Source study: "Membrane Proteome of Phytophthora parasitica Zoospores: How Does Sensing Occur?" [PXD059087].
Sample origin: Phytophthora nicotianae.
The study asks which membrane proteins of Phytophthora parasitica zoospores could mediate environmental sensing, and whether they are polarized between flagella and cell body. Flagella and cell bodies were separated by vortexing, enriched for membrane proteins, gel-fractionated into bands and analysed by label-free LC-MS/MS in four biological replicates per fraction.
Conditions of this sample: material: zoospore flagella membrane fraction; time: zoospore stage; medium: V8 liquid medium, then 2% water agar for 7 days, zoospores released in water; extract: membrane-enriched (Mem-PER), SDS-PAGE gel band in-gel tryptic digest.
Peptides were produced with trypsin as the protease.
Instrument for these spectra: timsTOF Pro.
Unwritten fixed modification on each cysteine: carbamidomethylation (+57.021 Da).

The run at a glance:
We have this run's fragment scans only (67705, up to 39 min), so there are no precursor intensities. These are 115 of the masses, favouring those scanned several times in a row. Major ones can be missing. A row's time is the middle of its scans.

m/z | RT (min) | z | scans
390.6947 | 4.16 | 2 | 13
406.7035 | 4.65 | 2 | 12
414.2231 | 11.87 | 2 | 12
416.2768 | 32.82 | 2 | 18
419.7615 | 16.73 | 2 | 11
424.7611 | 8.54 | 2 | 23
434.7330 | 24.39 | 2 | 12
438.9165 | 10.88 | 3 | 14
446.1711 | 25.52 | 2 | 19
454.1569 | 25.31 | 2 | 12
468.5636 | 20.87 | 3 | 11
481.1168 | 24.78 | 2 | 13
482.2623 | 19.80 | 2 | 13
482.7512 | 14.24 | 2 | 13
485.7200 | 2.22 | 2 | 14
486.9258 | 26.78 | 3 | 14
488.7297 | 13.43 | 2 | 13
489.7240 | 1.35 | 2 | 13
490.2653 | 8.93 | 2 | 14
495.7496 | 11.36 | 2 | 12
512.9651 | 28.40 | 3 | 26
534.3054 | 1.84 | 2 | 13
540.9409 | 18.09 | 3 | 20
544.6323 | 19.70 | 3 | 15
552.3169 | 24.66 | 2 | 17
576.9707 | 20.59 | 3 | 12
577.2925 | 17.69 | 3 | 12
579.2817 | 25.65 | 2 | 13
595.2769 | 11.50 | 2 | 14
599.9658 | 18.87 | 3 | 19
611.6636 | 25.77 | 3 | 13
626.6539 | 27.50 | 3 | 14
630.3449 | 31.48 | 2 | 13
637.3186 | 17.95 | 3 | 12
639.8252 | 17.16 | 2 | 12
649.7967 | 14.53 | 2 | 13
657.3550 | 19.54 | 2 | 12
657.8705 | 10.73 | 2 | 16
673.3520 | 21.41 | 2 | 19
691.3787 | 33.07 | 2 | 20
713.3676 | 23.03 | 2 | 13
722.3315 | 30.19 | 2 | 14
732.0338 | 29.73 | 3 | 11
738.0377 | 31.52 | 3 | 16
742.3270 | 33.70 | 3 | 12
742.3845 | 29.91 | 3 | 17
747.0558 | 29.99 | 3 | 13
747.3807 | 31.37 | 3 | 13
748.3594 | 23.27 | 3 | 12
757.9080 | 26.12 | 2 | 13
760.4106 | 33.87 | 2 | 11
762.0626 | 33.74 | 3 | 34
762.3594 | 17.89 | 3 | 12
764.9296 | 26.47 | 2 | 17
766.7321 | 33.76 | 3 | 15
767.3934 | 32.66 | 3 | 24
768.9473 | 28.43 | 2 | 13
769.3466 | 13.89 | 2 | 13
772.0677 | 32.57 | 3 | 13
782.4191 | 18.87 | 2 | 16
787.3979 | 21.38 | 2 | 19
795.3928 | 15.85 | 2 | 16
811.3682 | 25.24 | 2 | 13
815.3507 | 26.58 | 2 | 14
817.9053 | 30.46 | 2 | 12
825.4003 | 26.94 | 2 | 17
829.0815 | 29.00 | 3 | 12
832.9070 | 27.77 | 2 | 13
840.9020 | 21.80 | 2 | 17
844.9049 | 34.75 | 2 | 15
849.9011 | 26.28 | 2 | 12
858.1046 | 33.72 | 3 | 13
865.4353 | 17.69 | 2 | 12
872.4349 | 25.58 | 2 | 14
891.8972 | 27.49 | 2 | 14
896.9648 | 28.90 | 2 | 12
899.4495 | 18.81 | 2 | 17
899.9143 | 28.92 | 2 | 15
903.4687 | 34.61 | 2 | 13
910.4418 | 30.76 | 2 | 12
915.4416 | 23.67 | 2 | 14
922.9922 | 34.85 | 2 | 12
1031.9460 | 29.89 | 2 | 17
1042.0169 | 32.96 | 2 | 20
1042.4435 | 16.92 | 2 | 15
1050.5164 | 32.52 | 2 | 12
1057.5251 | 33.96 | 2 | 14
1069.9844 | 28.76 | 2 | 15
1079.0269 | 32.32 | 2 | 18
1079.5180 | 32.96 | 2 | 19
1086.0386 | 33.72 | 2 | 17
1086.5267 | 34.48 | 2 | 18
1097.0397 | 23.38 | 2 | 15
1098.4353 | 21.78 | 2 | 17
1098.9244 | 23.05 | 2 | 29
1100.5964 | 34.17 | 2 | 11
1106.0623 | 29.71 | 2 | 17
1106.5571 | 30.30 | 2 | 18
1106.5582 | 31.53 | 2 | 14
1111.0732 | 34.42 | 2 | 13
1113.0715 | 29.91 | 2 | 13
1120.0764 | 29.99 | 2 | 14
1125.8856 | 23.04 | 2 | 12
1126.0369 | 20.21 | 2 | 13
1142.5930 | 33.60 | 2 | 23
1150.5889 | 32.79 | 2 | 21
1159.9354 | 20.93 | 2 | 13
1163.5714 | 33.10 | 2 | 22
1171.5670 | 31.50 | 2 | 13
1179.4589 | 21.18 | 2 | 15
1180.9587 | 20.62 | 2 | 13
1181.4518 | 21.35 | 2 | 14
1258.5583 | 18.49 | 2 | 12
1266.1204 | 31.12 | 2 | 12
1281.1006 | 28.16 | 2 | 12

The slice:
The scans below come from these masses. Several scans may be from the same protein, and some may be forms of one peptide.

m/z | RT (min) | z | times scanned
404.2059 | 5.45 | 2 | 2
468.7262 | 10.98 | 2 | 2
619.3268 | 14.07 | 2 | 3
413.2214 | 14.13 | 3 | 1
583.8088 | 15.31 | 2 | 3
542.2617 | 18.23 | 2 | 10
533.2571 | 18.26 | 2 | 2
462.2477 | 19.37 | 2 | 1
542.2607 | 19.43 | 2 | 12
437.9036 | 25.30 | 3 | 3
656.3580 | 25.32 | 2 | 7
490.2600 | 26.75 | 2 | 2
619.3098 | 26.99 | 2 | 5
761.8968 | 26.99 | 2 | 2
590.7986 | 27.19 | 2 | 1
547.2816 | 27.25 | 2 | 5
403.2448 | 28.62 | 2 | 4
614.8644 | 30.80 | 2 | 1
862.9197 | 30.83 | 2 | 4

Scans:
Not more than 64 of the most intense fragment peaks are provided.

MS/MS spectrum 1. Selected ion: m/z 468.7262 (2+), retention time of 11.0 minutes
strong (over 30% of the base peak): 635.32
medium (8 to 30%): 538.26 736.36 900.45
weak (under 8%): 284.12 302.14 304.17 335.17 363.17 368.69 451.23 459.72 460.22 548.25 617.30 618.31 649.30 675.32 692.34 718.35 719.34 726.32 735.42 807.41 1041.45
Labelled peaks: y5 635.32; y4 538.26; y6 736.36; y7 807.41; y3 451.23; y6++ 368.69; y6-H2O 718.35; p-H2O++ 459.72; y6-NH3 719.34; b3-H2O 284.12
Sequence: EATPSFER, probability 0.99

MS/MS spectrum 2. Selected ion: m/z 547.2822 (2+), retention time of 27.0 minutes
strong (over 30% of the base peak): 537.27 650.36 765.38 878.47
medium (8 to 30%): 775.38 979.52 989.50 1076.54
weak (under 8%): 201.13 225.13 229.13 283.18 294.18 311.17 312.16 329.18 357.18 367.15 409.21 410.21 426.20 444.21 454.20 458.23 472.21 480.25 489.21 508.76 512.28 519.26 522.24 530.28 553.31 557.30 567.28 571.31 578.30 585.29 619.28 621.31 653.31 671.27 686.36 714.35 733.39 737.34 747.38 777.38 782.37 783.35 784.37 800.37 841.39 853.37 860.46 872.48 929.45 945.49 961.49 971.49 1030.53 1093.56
Labelled peaks: y8 878.47; y7 765.38; y6 650.36; y5 537.27; y9 979.52; y2 294.18; b3-H2O 311.17; b4 444.21; y4 480.25; y7-H2O 747.38; y8-H2O 860.46; b8-H2O 782.37; b4-H2O 426.20; b5 557.30; b8-NH3 783.35; b8 800.37; y9-H2O 961.49; y3 409.21; p 1093.56; b3-NH3 312.16; y5-H2O 519.26; b3 329.18; internal DLGA 357.18; b9-H2O 929.45
Sequence: NTLDLGADFK, probability 0.99

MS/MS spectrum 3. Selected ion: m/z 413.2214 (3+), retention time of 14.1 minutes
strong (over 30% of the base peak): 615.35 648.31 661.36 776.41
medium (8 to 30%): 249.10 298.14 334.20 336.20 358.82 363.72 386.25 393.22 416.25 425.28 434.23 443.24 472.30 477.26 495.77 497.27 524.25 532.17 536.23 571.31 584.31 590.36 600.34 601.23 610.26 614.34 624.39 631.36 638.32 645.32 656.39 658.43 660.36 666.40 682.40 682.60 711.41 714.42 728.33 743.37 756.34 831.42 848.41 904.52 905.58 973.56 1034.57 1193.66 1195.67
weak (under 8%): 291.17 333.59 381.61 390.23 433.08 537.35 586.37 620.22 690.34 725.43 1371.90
Labelled peaks: b6 648.31; y8 776.41; y10-NH3 1034.57; y5 477.26; y6 590.36; b8 848.41; b7-H2O 743.37; y9 904.52; y3 291.17; y4 390.23
Sequence: ADFKGELSVSGK, probability 0.99

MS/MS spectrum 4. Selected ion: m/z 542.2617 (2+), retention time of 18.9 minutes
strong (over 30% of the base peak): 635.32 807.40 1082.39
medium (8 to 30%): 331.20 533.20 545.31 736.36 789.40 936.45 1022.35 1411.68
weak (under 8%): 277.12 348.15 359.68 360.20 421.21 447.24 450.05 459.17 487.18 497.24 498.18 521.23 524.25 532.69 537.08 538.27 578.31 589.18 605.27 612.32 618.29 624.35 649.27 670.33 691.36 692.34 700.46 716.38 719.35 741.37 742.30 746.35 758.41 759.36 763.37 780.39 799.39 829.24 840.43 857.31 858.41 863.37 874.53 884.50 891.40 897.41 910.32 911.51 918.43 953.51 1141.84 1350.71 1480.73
Compared with scan 1, this peptide measures about 147.07 Da heavier. The peaks in common include that scan's y4, y5, y6 and y7.
Labelled peaks: y7 807.40; y5 635.32; y6 736.36; y8 936.45; y7-H2O 789.40; b2 277.12; y8-H2O 918.43; b3 348.15; y4 538.27; b8-H2O 891.40; y5-NH3 618.29; y4-NH3 521.23; y6-H2O++ 359.68
Sequence: FEATPSFER, probability 0.99

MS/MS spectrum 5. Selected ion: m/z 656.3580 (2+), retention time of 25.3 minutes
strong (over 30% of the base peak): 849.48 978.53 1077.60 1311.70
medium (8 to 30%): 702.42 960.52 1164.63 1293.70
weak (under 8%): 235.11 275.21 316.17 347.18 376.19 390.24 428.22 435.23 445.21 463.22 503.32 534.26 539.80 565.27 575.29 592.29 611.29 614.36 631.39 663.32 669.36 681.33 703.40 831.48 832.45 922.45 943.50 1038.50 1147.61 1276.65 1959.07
Labelled peaks: p 1311.70; y8 978.53; y9 1077.60; y7 849.48; y10 1164.63; y6 702.42; y8-H2O 960.52; y5 631.39; b3-H2O 316.17; y4 503.32; y7-NH3 832.45; b4 463.22; y3 390.24; y5-NH3 614.36; y2 275.21; y10-NH3 1147.61; b2 235.11; a4 435.23; b8 922.45; internal VEF 376.19; internal AQLD 428.22; y7-H2O 831.48; b5-H2O 592.29; b6-H2O 663.32; b6 681.33; b4-H2O 445.21
Sequence: FSVEFAQLDKK, probability 0.99

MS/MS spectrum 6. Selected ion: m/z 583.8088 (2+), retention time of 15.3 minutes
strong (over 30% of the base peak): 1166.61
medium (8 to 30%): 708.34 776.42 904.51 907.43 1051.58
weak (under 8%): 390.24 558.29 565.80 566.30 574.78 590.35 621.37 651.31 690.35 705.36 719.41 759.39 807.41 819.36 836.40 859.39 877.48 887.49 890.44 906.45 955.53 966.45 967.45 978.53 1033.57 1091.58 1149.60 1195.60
Against scan 3, this peptide measures about 71.04 Da lighter. Recurring here: scan 3's y4, y6, y8 and y9.
Labelled peaks: p 1166.61; y8 776.42; y9 904.51; y10 1051.58; y7 719.41; y6 590.35; y8-NH3 759.39; b6 690.35; y9-NH3 887.49; y10-H2O 1033.57; y4 390.24
Sequence: DFKGELSVSGK, probability 0.99

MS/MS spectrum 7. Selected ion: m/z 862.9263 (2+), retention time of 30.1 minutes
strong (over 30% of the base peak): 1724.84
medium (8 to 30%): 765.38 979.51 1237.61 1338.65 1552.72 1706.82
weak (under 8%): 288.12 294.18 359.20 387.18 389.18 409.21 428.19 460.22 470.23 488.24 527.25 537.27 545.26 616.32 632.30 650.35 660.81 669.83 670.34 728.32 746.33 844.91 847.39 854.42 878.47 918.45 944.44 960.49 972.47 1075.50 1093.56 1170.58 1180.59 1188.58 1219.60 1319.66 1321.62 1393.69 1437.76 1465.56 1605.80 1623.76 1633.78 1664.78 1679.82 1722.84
Compared with scan 2, this peptide measures about 631.29 Da heavier. Shared peaks include scan 2's y2, y3, y5, y6, y7, y8 and y9. Shifted by that mass: scan 2's b4 to 1075.50 (b11 here), b5 to 1188.58 (b12 here).
Labelled peaks: p 1724.84; y12 1237.61; y13 1338.65; y7 765.38; y9 979.51; y5 537.27; y6 650.35; y11 1180.59; b5 488.24; y10 1093.56; a4 359.20; b3 288.12; b11 1075.50; b4 387.18; p-NH3++ 854.42; b5-H2O 470.23; y12-H2O 1219.60; y8 878.47; b9 847.39; b8-H2O 728.32; b12-H2O 1170.58; y3 409.21; b8 746.33; b6 545.26; y16-H2O 1605.80; b12 1188.58; y13-NH3 1321.62; y2 294.18; y13++ 669.83; b6-H2O 527.25
Sequence: TAN[Deamidated]VTGSNTLDLGADFK, probability 0.95

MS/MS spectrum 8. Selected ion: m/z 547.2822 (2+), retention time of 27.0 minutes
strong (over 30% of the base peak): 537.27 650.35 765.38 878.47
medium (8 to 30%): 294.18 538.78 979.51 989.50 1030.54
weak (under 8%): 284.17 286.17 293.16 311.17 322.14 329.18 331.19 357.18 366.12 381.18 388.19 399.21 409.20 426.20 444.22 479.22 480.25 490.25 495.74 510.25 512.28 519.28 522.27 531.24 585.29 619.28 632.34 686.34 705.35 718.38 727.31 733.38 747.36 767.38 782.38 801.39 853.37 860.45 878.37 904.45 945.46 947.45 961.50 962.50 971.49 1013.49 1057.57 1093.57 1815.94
Same precursor as scan 2 and at about the same time. Recurring here: that scan's b3, y2, y4, y5, y6, y7, y8 and y9.
Labelled peaks: y7 765.38; y8 878.47; y5 537.27; y6 650.35; y2 294.18; y9 979.51; y7-H2O 747.36; y4 480.25; y8-H2O 860.45; b4-H2O 426.20; y6-H2O 632.34; b8-H2O 782.38; b3 329.18; b9 947.45; y9-H2O 961.50
Sequence: NTLDLGADFK, probability 0.99

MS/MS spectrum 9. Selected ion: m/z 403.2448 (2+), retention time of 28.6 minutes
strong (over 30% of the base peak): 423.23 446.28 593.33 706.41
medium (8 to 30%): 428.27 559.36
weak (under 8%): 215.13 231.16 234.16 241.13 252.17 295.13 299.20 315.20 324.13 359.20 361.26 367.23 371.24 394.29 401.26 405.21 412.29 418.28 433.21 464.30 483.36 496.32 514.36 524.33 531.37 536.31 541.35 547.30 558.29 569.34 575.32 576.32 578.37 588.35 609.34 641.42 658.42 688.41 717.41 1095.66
Labelled peaks: y5 593.33; y6 706.41; y3 423.23; internal GLKF 446.28; internal LGLK 412.29; y4 536.31; y2 295.13; y6-H2O 688.41; y5-H2O 575.32; b3-H2O 252.17; y3-H2O 405.21
Sequence: VLGLKFE, probability 0.99

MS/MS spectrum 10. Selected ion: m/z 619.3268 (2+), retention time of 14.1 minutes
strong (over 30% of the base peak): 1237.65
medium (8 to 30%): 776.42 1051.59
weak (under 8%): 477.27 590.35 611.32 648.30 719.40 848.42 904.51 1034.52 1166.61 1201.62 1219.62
The same neutral mass as scan 3, at another charge and at about the same time. Shared peaks include scan 3's b6, b8, y5, y6, y8 and y9.
Labelled peaks: p 1237.65; y10 1051.59; y8 776.42; y9 904.51; y11 1166.61; b10 1034.52; y7 719.40; y6 590.35; b8 848.42; b6 648.30; y5 477.27
Sequence: ADFKGELSVSGK, probability 0.99

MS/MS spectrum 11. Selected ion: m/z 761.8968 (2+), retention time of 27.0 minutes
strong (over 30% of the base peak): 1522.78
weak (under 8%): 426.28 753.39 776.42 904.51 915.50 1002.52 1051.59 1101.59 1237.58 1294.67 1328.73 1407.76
Compared with scan 10, the neutral mass is about 285.14 Da heavier. Shared peaks include that scan's y8, y9 and y10.
Labelled peaks: y14 1407.76; y13 1294.67; y10 1051.59; y8 776.42; p-NH3++ 753.39; y9 904.51
Sequence: DLGADFKGELSVSGK, probability 0.90

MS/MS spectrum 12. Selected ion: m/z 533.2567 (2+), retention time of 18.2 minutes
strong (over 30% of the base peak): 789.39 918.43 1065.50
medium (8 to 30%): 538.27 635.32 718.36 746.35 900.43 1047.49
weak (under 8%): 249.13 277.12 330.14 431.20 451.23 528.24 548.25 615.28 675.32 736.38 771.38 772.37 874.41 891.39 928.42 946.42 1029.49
Compared with scan 4, the neutral mass is about 18.01 Da lighter. Shared peaks include that scan's b2, y4 and y5. Shifted by that mass: that scan's y6 to 718.36, y7 to 789.39, y8 to 918.43.
Labelled peaks: y7 789.39; p 1065.50; y8 918.43; y8-H2O 900.43; y5 635.32; y4 538.27; y6 718.36; a2 249.13; b2 277.12; y7-NH3 772.37; b6 615.28; y3 451.23; y7-H2O 771.38; b8 891.39; b3-H2O 330.14; b4 431.20
Sequence: FEAT[Dehydrated]PSFER, probability 0.85

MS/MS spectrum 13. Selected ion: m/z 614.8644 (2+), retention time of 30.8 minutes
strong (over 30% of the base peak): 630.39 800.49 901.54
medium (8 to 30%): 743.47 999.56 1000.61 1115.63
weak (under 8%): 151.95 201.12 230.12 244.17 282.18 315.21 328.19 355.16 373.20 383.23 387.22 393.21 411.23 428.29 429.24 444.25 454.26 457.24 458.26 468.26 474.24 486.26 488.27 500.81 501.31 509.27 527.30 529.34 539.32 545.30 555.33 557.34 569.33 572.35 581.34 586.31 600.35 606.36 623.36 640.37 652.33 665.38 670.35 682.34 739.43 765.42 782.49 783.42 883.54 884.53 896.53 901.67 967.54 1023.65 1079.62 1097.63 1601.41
Labelled peaks: y9 901.54; y8 800.49; y6 630.39; y10 1000.61; y7 743.47; y11 1115.63; y5 529.34; y4 428.29; y9-H2O 883.54; b4 429.24; p-NH3++ 606.36; b5 486.26; b8-H2O 783.42; y3 315.21; b9-H2O 896.53; b4-H2O 411.23; b3 328.19; y8-H2O 782.49; a5 458.26; b6-H2O 581.34; b10-H2O 967.54; internal IAP 282.18; y10++ 500.81; a2 201.12; y2 244.17; y11-H2O 1097.63
Sequence: LN[Deamidated]VTGLTTIAPK, probability 0.99

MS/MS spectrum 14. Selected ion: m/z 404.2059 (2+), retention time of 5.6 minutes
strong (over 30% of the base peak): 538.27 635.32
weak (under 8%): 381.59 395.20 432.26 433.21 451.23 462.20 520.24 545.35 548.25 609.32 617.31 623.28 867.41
Compared with scan 1, the neutral mass is about 129.04 Da lighter. Shared peaks include that scan's y3, y4 and y5.
Labelled peaks: y5 635.32; y4 538.27; y3 451.23; y5-H2O 617.31; p-H2O++ 395.20; y3-H2O 433.21
Sequence: ATPSFER, probability 0.98

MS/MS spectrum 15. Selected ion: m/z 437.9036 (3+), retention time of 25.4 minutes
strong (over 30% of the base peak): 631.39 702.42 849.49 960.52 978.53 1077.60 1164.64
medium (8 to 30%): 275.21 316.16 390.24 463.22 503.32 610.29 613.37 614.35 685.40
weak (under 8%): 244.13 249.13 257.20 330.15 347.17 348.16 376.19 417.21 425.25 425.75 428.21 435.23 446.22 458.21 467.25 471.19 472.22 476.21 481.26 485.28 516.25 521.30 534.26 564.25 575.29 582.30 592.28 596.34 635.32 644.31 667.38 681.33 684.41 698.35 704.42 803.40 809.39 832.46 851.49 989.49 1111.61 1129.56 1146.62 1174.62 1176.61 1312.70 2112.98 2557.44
The same neutral mass as scan 5, at another charge and at about the same time. Shared peaks include that scan's y3, y4, y5, y6, y7, y8, y9 and y10.
Labelled peaks: y8 978.53; y7 849.49; y10 1164.64; y6 702.42; y9 1077.60; y8-H2O 960.52; y5 631.39; y4 503.32; y5-NH3 614.35; b4 463.22; y3 390.24; y5-H2O 613.37; b5 610.29; y2 275.21; y6-NH3 685.40; y8-NH3++ 481.26; y7-NH3 832.46; b5-H2O 592.28; y10-H2O 1146.62; a4 435.23; a5 582.30; internal FAQ 347.17; internal VEF 376.19; b6 681.33; internal AQLD 428.21; y7++ 425.25; b7 809.39; y6-H2O 684.41; internal DK 244.13; y2-H2O 257.20
Sequence: FSVEFAQLDKK, probability 0.99

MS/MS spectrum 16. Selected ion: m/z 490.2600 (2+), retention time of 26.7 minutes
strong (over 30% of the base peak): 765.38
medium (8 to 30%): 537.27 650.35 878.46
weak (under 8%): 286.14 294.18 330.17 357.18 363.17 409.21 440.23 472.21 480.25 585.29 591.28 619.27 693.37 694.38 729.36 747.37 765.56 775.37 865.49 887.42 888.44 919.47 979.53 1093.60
Compared with scan 2, this peptide measures about 114.04 Da lighter. Shared peaks include that scan's y2, y3, y4, y5, y6, y7 and y8.
Labelled peaks: y7 765.38; y6 650.35; y5 537.27; y8 878.46; y3 409.21; y2 294.18; y7-H2O 747.37; y4 480.25; internal DLGA 357.18
Sequence: TLDLGADFK, probability 0.99

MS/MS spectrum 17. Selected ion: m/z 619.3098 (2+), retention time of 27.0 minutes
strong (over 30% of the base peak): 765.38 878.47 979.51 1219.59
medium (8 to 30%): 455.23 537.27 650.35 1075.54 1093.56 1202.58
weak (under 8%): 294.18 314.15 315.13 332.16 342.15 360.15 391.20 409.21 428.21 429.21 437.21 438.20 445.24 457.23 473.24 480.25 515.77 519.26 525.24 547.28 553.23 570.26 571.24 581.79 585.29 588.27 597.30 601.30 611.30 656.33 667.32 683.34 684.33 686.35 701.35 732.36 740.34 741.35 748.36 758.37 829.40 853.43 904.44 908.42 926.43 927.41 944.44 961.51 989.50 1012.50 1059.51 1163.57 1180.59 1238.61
Against scan 2, this peptide measures about 144.06 Da heavier. The peaks in common include that scan's y2, y3, y4, y5, y6, y7, y8 and y9. Moved by the same mass: scan 2's b3 to 473.24 (b5 here), b4 to 588.27 (b6 here), b5 to 701.35 (b7 here), b8 to 944.44 (b10 here).
Labelled peaks: y7 765.38; y8 878.47; y9 979.51; y5 537.27; y6 650.35; y10-H2O 1075.54; y10 1093.56; b5-H2O 455.23; y2 294.18; y11-NH3 1163.57; b4 360.15; b4-H2O 342.15; b6-H2O 570.26; y3 409.21; b5 473.24; b7 701.35; b6 588.27; y10++ 547.28; b7-NH3 684.33; y9-H2O 961.51; b10-H2O 926.43; y4 480.25; a5 445.24; b6-NH3 571.24; b7-H2O 683.34; y11 1180.59; b10-NH3 927.41; b8 758.37; y7-NH3 748.36; b10 944.44; y3-H2O 391.20; b9 829.40; a4 332.16; y5-H2O 519.26; b8-NH3 741.35; y11-H2O++ 581.79
Sequence: GSNTLDLGADFK, probability 0.99

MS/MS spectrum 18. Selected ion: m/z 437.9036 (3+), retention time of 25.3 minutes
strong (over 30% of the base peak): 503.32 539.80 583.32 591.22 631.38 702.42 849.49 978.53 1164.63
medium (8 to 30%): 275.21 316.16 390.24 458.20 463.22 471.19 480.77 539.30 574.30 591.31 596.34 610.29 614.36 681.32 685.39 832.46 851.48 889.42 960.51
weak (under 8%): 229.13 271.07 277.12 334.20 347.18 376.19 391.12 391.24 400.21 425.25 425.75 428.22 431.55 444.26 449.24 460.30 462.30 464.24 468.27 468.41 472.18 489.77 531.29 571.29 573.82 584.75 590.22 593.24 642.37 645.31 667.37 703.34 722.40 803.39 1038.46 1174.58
Same precursor as scan 15 and at about the same time. Recurring here: that scan's y3, y4, y5, y6, y7, y7++, y8 and y10.
Labelled peaks: y7 849.49; y8 978.53; y6 702.42; y10 1164.63; y5 631.38; y4 503.32; y5-NH3 614.36; y9++ 539.30; y7-NH3 832.46; y8-H2O++ 480.77; b10-H2O++ 574.30; y6-NH3 685.39; b5 610.29; b3-H2O 316.16; y8-H2O 960.51; y3 390.24; b4 463.22; y2 275.21; y8++ 489.77; y10-H2O++ 573.82; internal AQLD 428.22; internal VEF 376.19; y7++ 425.25; internal EF 277.12
Sequence: FSVEFAQLDKK, probability 0.99

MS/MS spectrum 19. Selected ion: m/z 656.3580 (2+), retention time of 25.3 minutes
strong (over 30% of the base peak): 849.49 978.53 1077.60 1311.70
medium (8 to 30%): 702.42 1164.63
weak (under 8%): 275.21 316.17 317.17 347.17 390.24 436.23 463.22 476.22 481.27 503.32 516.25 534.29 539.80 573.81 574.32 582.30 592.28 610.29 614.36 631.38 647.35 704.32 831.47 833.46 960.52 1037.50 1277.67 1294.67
The same precursor as scan 5 and at about the same time. Recurring here: scan 5's y2, y4, y5, y6, y7, y8, y9 and y10.
Labelled peaks: p 1311.70; y7 849.49; y8 978.53; y9 1077.60; y10 1164.63; y6 702.42; y5 631.38; y8-H2O 960.52; b4 463.22; b3-H2O 316.17; y4 503.32; y2 275.21; y7-H2O 831.47; p-H2O++ 647.35; b5 610.29; b9 1037.50; internal FAQ 347.17; y10-H2O++ 573.81; internal EFAQ 476.22; b5-H2O 592.28
Sequence: FSVEFAQLDKK, probability 0.99

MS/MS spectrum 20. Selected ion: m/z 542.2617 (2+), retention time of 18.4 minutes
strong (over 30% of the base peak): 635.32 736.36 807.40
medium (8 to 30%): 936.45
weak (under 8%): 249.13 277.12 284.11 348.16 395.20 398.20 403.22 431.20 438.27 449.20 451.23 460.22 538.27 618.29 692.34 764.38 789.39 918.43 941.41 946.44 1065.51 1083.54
The same precursor as scan 4. The peaks in common include that scan's b2, b3, y4, y5, y6, y7 and y8.
Labelled peaks: y7 807.40; y5 635.32; y6 736.36; y8 936.45; y7-H2O 789.39; b4 449.20; b2 277.12; a2 249.13; y4 538.27; b3 348.16; y5-NH3 618.29; y8-H2O 918.43; b4-H2O 431.20; y7-H2O++ 395.20; y3 451.23
Sequence: FEATPSFER, probability 0.99

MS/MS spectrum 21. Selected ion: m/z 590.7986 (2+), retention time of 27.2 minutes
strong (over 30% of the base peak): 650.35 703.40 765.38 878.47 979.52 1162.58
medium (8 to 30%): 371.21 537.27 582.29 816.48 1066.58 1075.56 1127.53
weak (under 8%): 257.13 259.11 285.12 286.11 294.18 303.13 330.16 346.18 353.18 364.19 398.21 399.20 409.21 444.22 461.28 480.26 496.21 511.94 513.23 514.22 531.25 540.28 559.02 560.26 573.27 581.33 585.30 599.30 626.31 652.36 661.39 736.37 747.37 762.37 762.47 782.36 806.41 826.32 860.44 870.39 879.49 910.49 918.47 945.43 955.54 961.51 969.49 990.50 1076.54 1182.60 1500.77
Relative to scan 17, this peptide measures about 57.02 Da lighter. The peaks in common include that scan's y2, y3, y5, y6, y7, y8 and y9. Shifted by that mass: scan 17's b4 to 303.13 (b3 here), b6 to 531.25 (b5 here).
Labelled peaks: y7 765.38; y9 979.52; y8 878.47; y6 650.35; y5 537.27; y10-H2O 1075.56; b5-NH3 514.22; y9-H2O 961.51; y2 294.18; b3 303.13; b4-H2O 398.21; b5 531.25; y3 409.21; y10-NH3 1076.54; b3-H2O 285.12; b5-H2O 513.23; y7-H2O 747.37; b9-NH3 870.39; b3-NH3 286.11; b6-H2O 626.31
Sequence: SNTLDLGADFK, probability 0.99

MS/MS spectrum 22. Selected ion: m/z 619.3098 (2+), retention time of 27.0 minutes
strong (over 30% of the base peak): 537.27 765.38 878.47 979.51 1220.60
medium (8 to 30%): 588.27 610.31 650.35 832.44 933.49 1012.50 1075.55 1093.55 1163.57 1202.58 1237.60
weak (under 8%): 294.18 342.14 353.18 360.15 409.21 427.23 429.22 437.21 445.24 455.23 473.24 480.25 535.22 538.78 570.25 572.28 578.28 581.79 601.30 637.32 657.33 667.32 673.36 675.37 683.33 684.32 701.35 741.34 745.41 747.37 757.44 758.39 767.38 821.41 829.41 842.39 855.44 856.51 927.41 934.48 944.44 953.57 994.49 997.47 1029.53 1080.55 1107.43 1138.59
Same precursor as scan 17 and at about the same time. Shared peaks include scan 17's y3, y4, y5, y6, y7, y8, y9 and y10.
Labelled peaks: y7 765.38; y8 878.47; y9 979.51; y5 537.27; y6 650.35; y10-H2O 1075.55; p-H2O++ 610.31; p 1237.60; y10 1093.55; y11-NH3 1163.57; b6 588.27; b5-H2O 455.23; y2 294.18; b5 473.24; y3 409.21; b6-H2O 570.25; b4-H2O 342.14; b4 360.15; a5 445.24; b7-NH3 684.32; b10-NH3 927.41; y7-H2O 747.37; y4 480.25; b7 701.35; b7-H2O 683.33; b8-NH3 741.34; y10-NH3++ 538.78; y11-H2O++ 581.79; b10 944.44; b9 829.41
Sequence: GSNTLDLGADFK, probability 0.99

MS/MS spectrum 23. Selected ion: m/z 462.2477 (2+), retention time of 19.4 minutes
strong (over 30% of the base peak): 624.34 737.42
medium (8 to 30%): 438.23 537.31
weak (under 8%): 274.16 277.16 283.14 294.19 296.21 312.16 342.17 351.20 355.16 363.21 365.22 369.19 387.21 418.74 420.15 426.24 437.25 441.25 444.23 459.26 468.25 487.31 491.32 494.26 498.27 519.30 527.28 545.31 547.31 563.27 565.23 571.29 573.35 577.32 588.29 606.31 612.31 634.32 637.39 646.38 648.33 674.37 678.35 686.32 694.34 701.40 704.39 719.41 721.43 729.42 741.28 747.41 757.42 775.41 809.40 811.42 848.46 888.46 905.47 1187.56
Labelled peaks: y6 624.34; y7 737.42; y5 537.31; y4 438.23; y3 351.20; y6-H2O 606.31; y7-H2O 719.41; b5-H2O 468.25; y2 294.19; y5-H2O 519.30; y8-H2O 848.46; y2-NH3 277.16; b7-H2O 612.31
Sequence: GELSVSGKF, probability 0.99

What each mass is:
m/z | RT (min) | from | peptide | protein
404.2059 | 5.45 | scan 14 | ATPSFER | Lipid-binding serum glycoprotein N-terminal domain-containing protein (W2HC04)
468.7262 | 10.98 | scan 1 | EATPSFER | Lipid-binding serum glycoprotein N-terminal domain-containing protein (W2HC04)
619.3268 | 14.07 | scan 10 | ADFKGELSVSGK | Lipid-binding serum glycoprotein N-terminal domain-containing protein (W2HC04)
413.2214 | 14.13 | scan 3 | ADFKGELSVSGK | Lipid-binding serum glycoprotein N-terminal domain-containing protein (W2HC04)
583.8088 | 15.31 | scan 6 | DFKGELSVSGK | Lipid-binding serum glycoprotein N-terminal domain-containing protein (W2HC04)
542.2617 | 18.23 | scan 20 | FEATPSFER | Lipid-binding serum glycoprotein N-terminal domain-containing protein (W2HC04)
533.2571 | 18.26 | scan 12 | FEAT[Dehydrated]PSFER | Lipid-binding serum glycoprotein N-terminal domain-containing protein (W2HC04)
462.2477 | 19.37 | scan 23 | GELSVSGKF | Lipid-binding serum glycoprotein N-terminal domain-containing protein (W2HC04)
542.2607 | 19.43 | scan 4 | FEATPSFER | Lipid-binding serum glycoprotein N-terminal domain-containing protein (W2HC04)
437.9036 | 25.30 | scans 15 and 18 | FSVEFAQLDKK | Lipid-binding serum glycoprotein N-terminal domain-containing protein (W2HC04)
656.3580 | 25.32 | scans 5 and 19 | FSVEFAQLDKK | Lipid-binding serum glycoprotein N-terminal domain-containing protein (W2HC04)
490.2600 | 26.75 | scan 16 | TLDLGADFK | Lipid-binding serum glycoprotein N-terminal domain-containing protein (W2HC04)
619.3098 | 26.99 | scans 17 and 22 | GSNTLDLGADFK | Lipid-binding serum glycoprotein N-terminal domain-containing protein (W2HC04)
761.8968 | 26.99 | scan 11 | DLGADFKGELSVSGK | Lipid-binding serum glycoprotein N-terminal domain-containing protein (W2HC04)
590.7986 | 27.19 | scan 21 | SNTLDLGADFK | Lipid-binding serum glycoprotein N-terminal domain-containing protein (W2HC04)
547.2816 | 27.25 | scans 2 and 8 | NTLDLGADFK | Lipid-binding serum glycoprotein N-terminal domain-containing protein (W2HC04)
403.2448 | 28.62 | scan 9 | VLGLKFE | Lipid-binding serum glycoprotein N-terminal domain-containing protein (W2HC04)
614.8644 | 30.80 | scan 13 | LN[Deamidated]VTGLTTIAPK | Lipid-binding serum glycoprotein N-terminal domain-containing protein (W2HC04)
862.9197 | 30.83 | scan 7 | TAN[Deamidated]VTGSNTLDLGADFK | Lipid-binding serum glycoprotein N-terminal domain-containing protein (W2HC04)

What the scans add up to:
- Scans 1, 2, 3, 4, 5, 6, 7, 8, 9, 10, 11, 12, 13, 14, 15, 16, 17, 18, 19, 20, 21, 22 and 23: 15 peptides of Lipid-binding serum glycoprotein N-terminal domain-containing protein (L914_04475, W2HC04). These scans cover residues 77-138 of its 321 residues.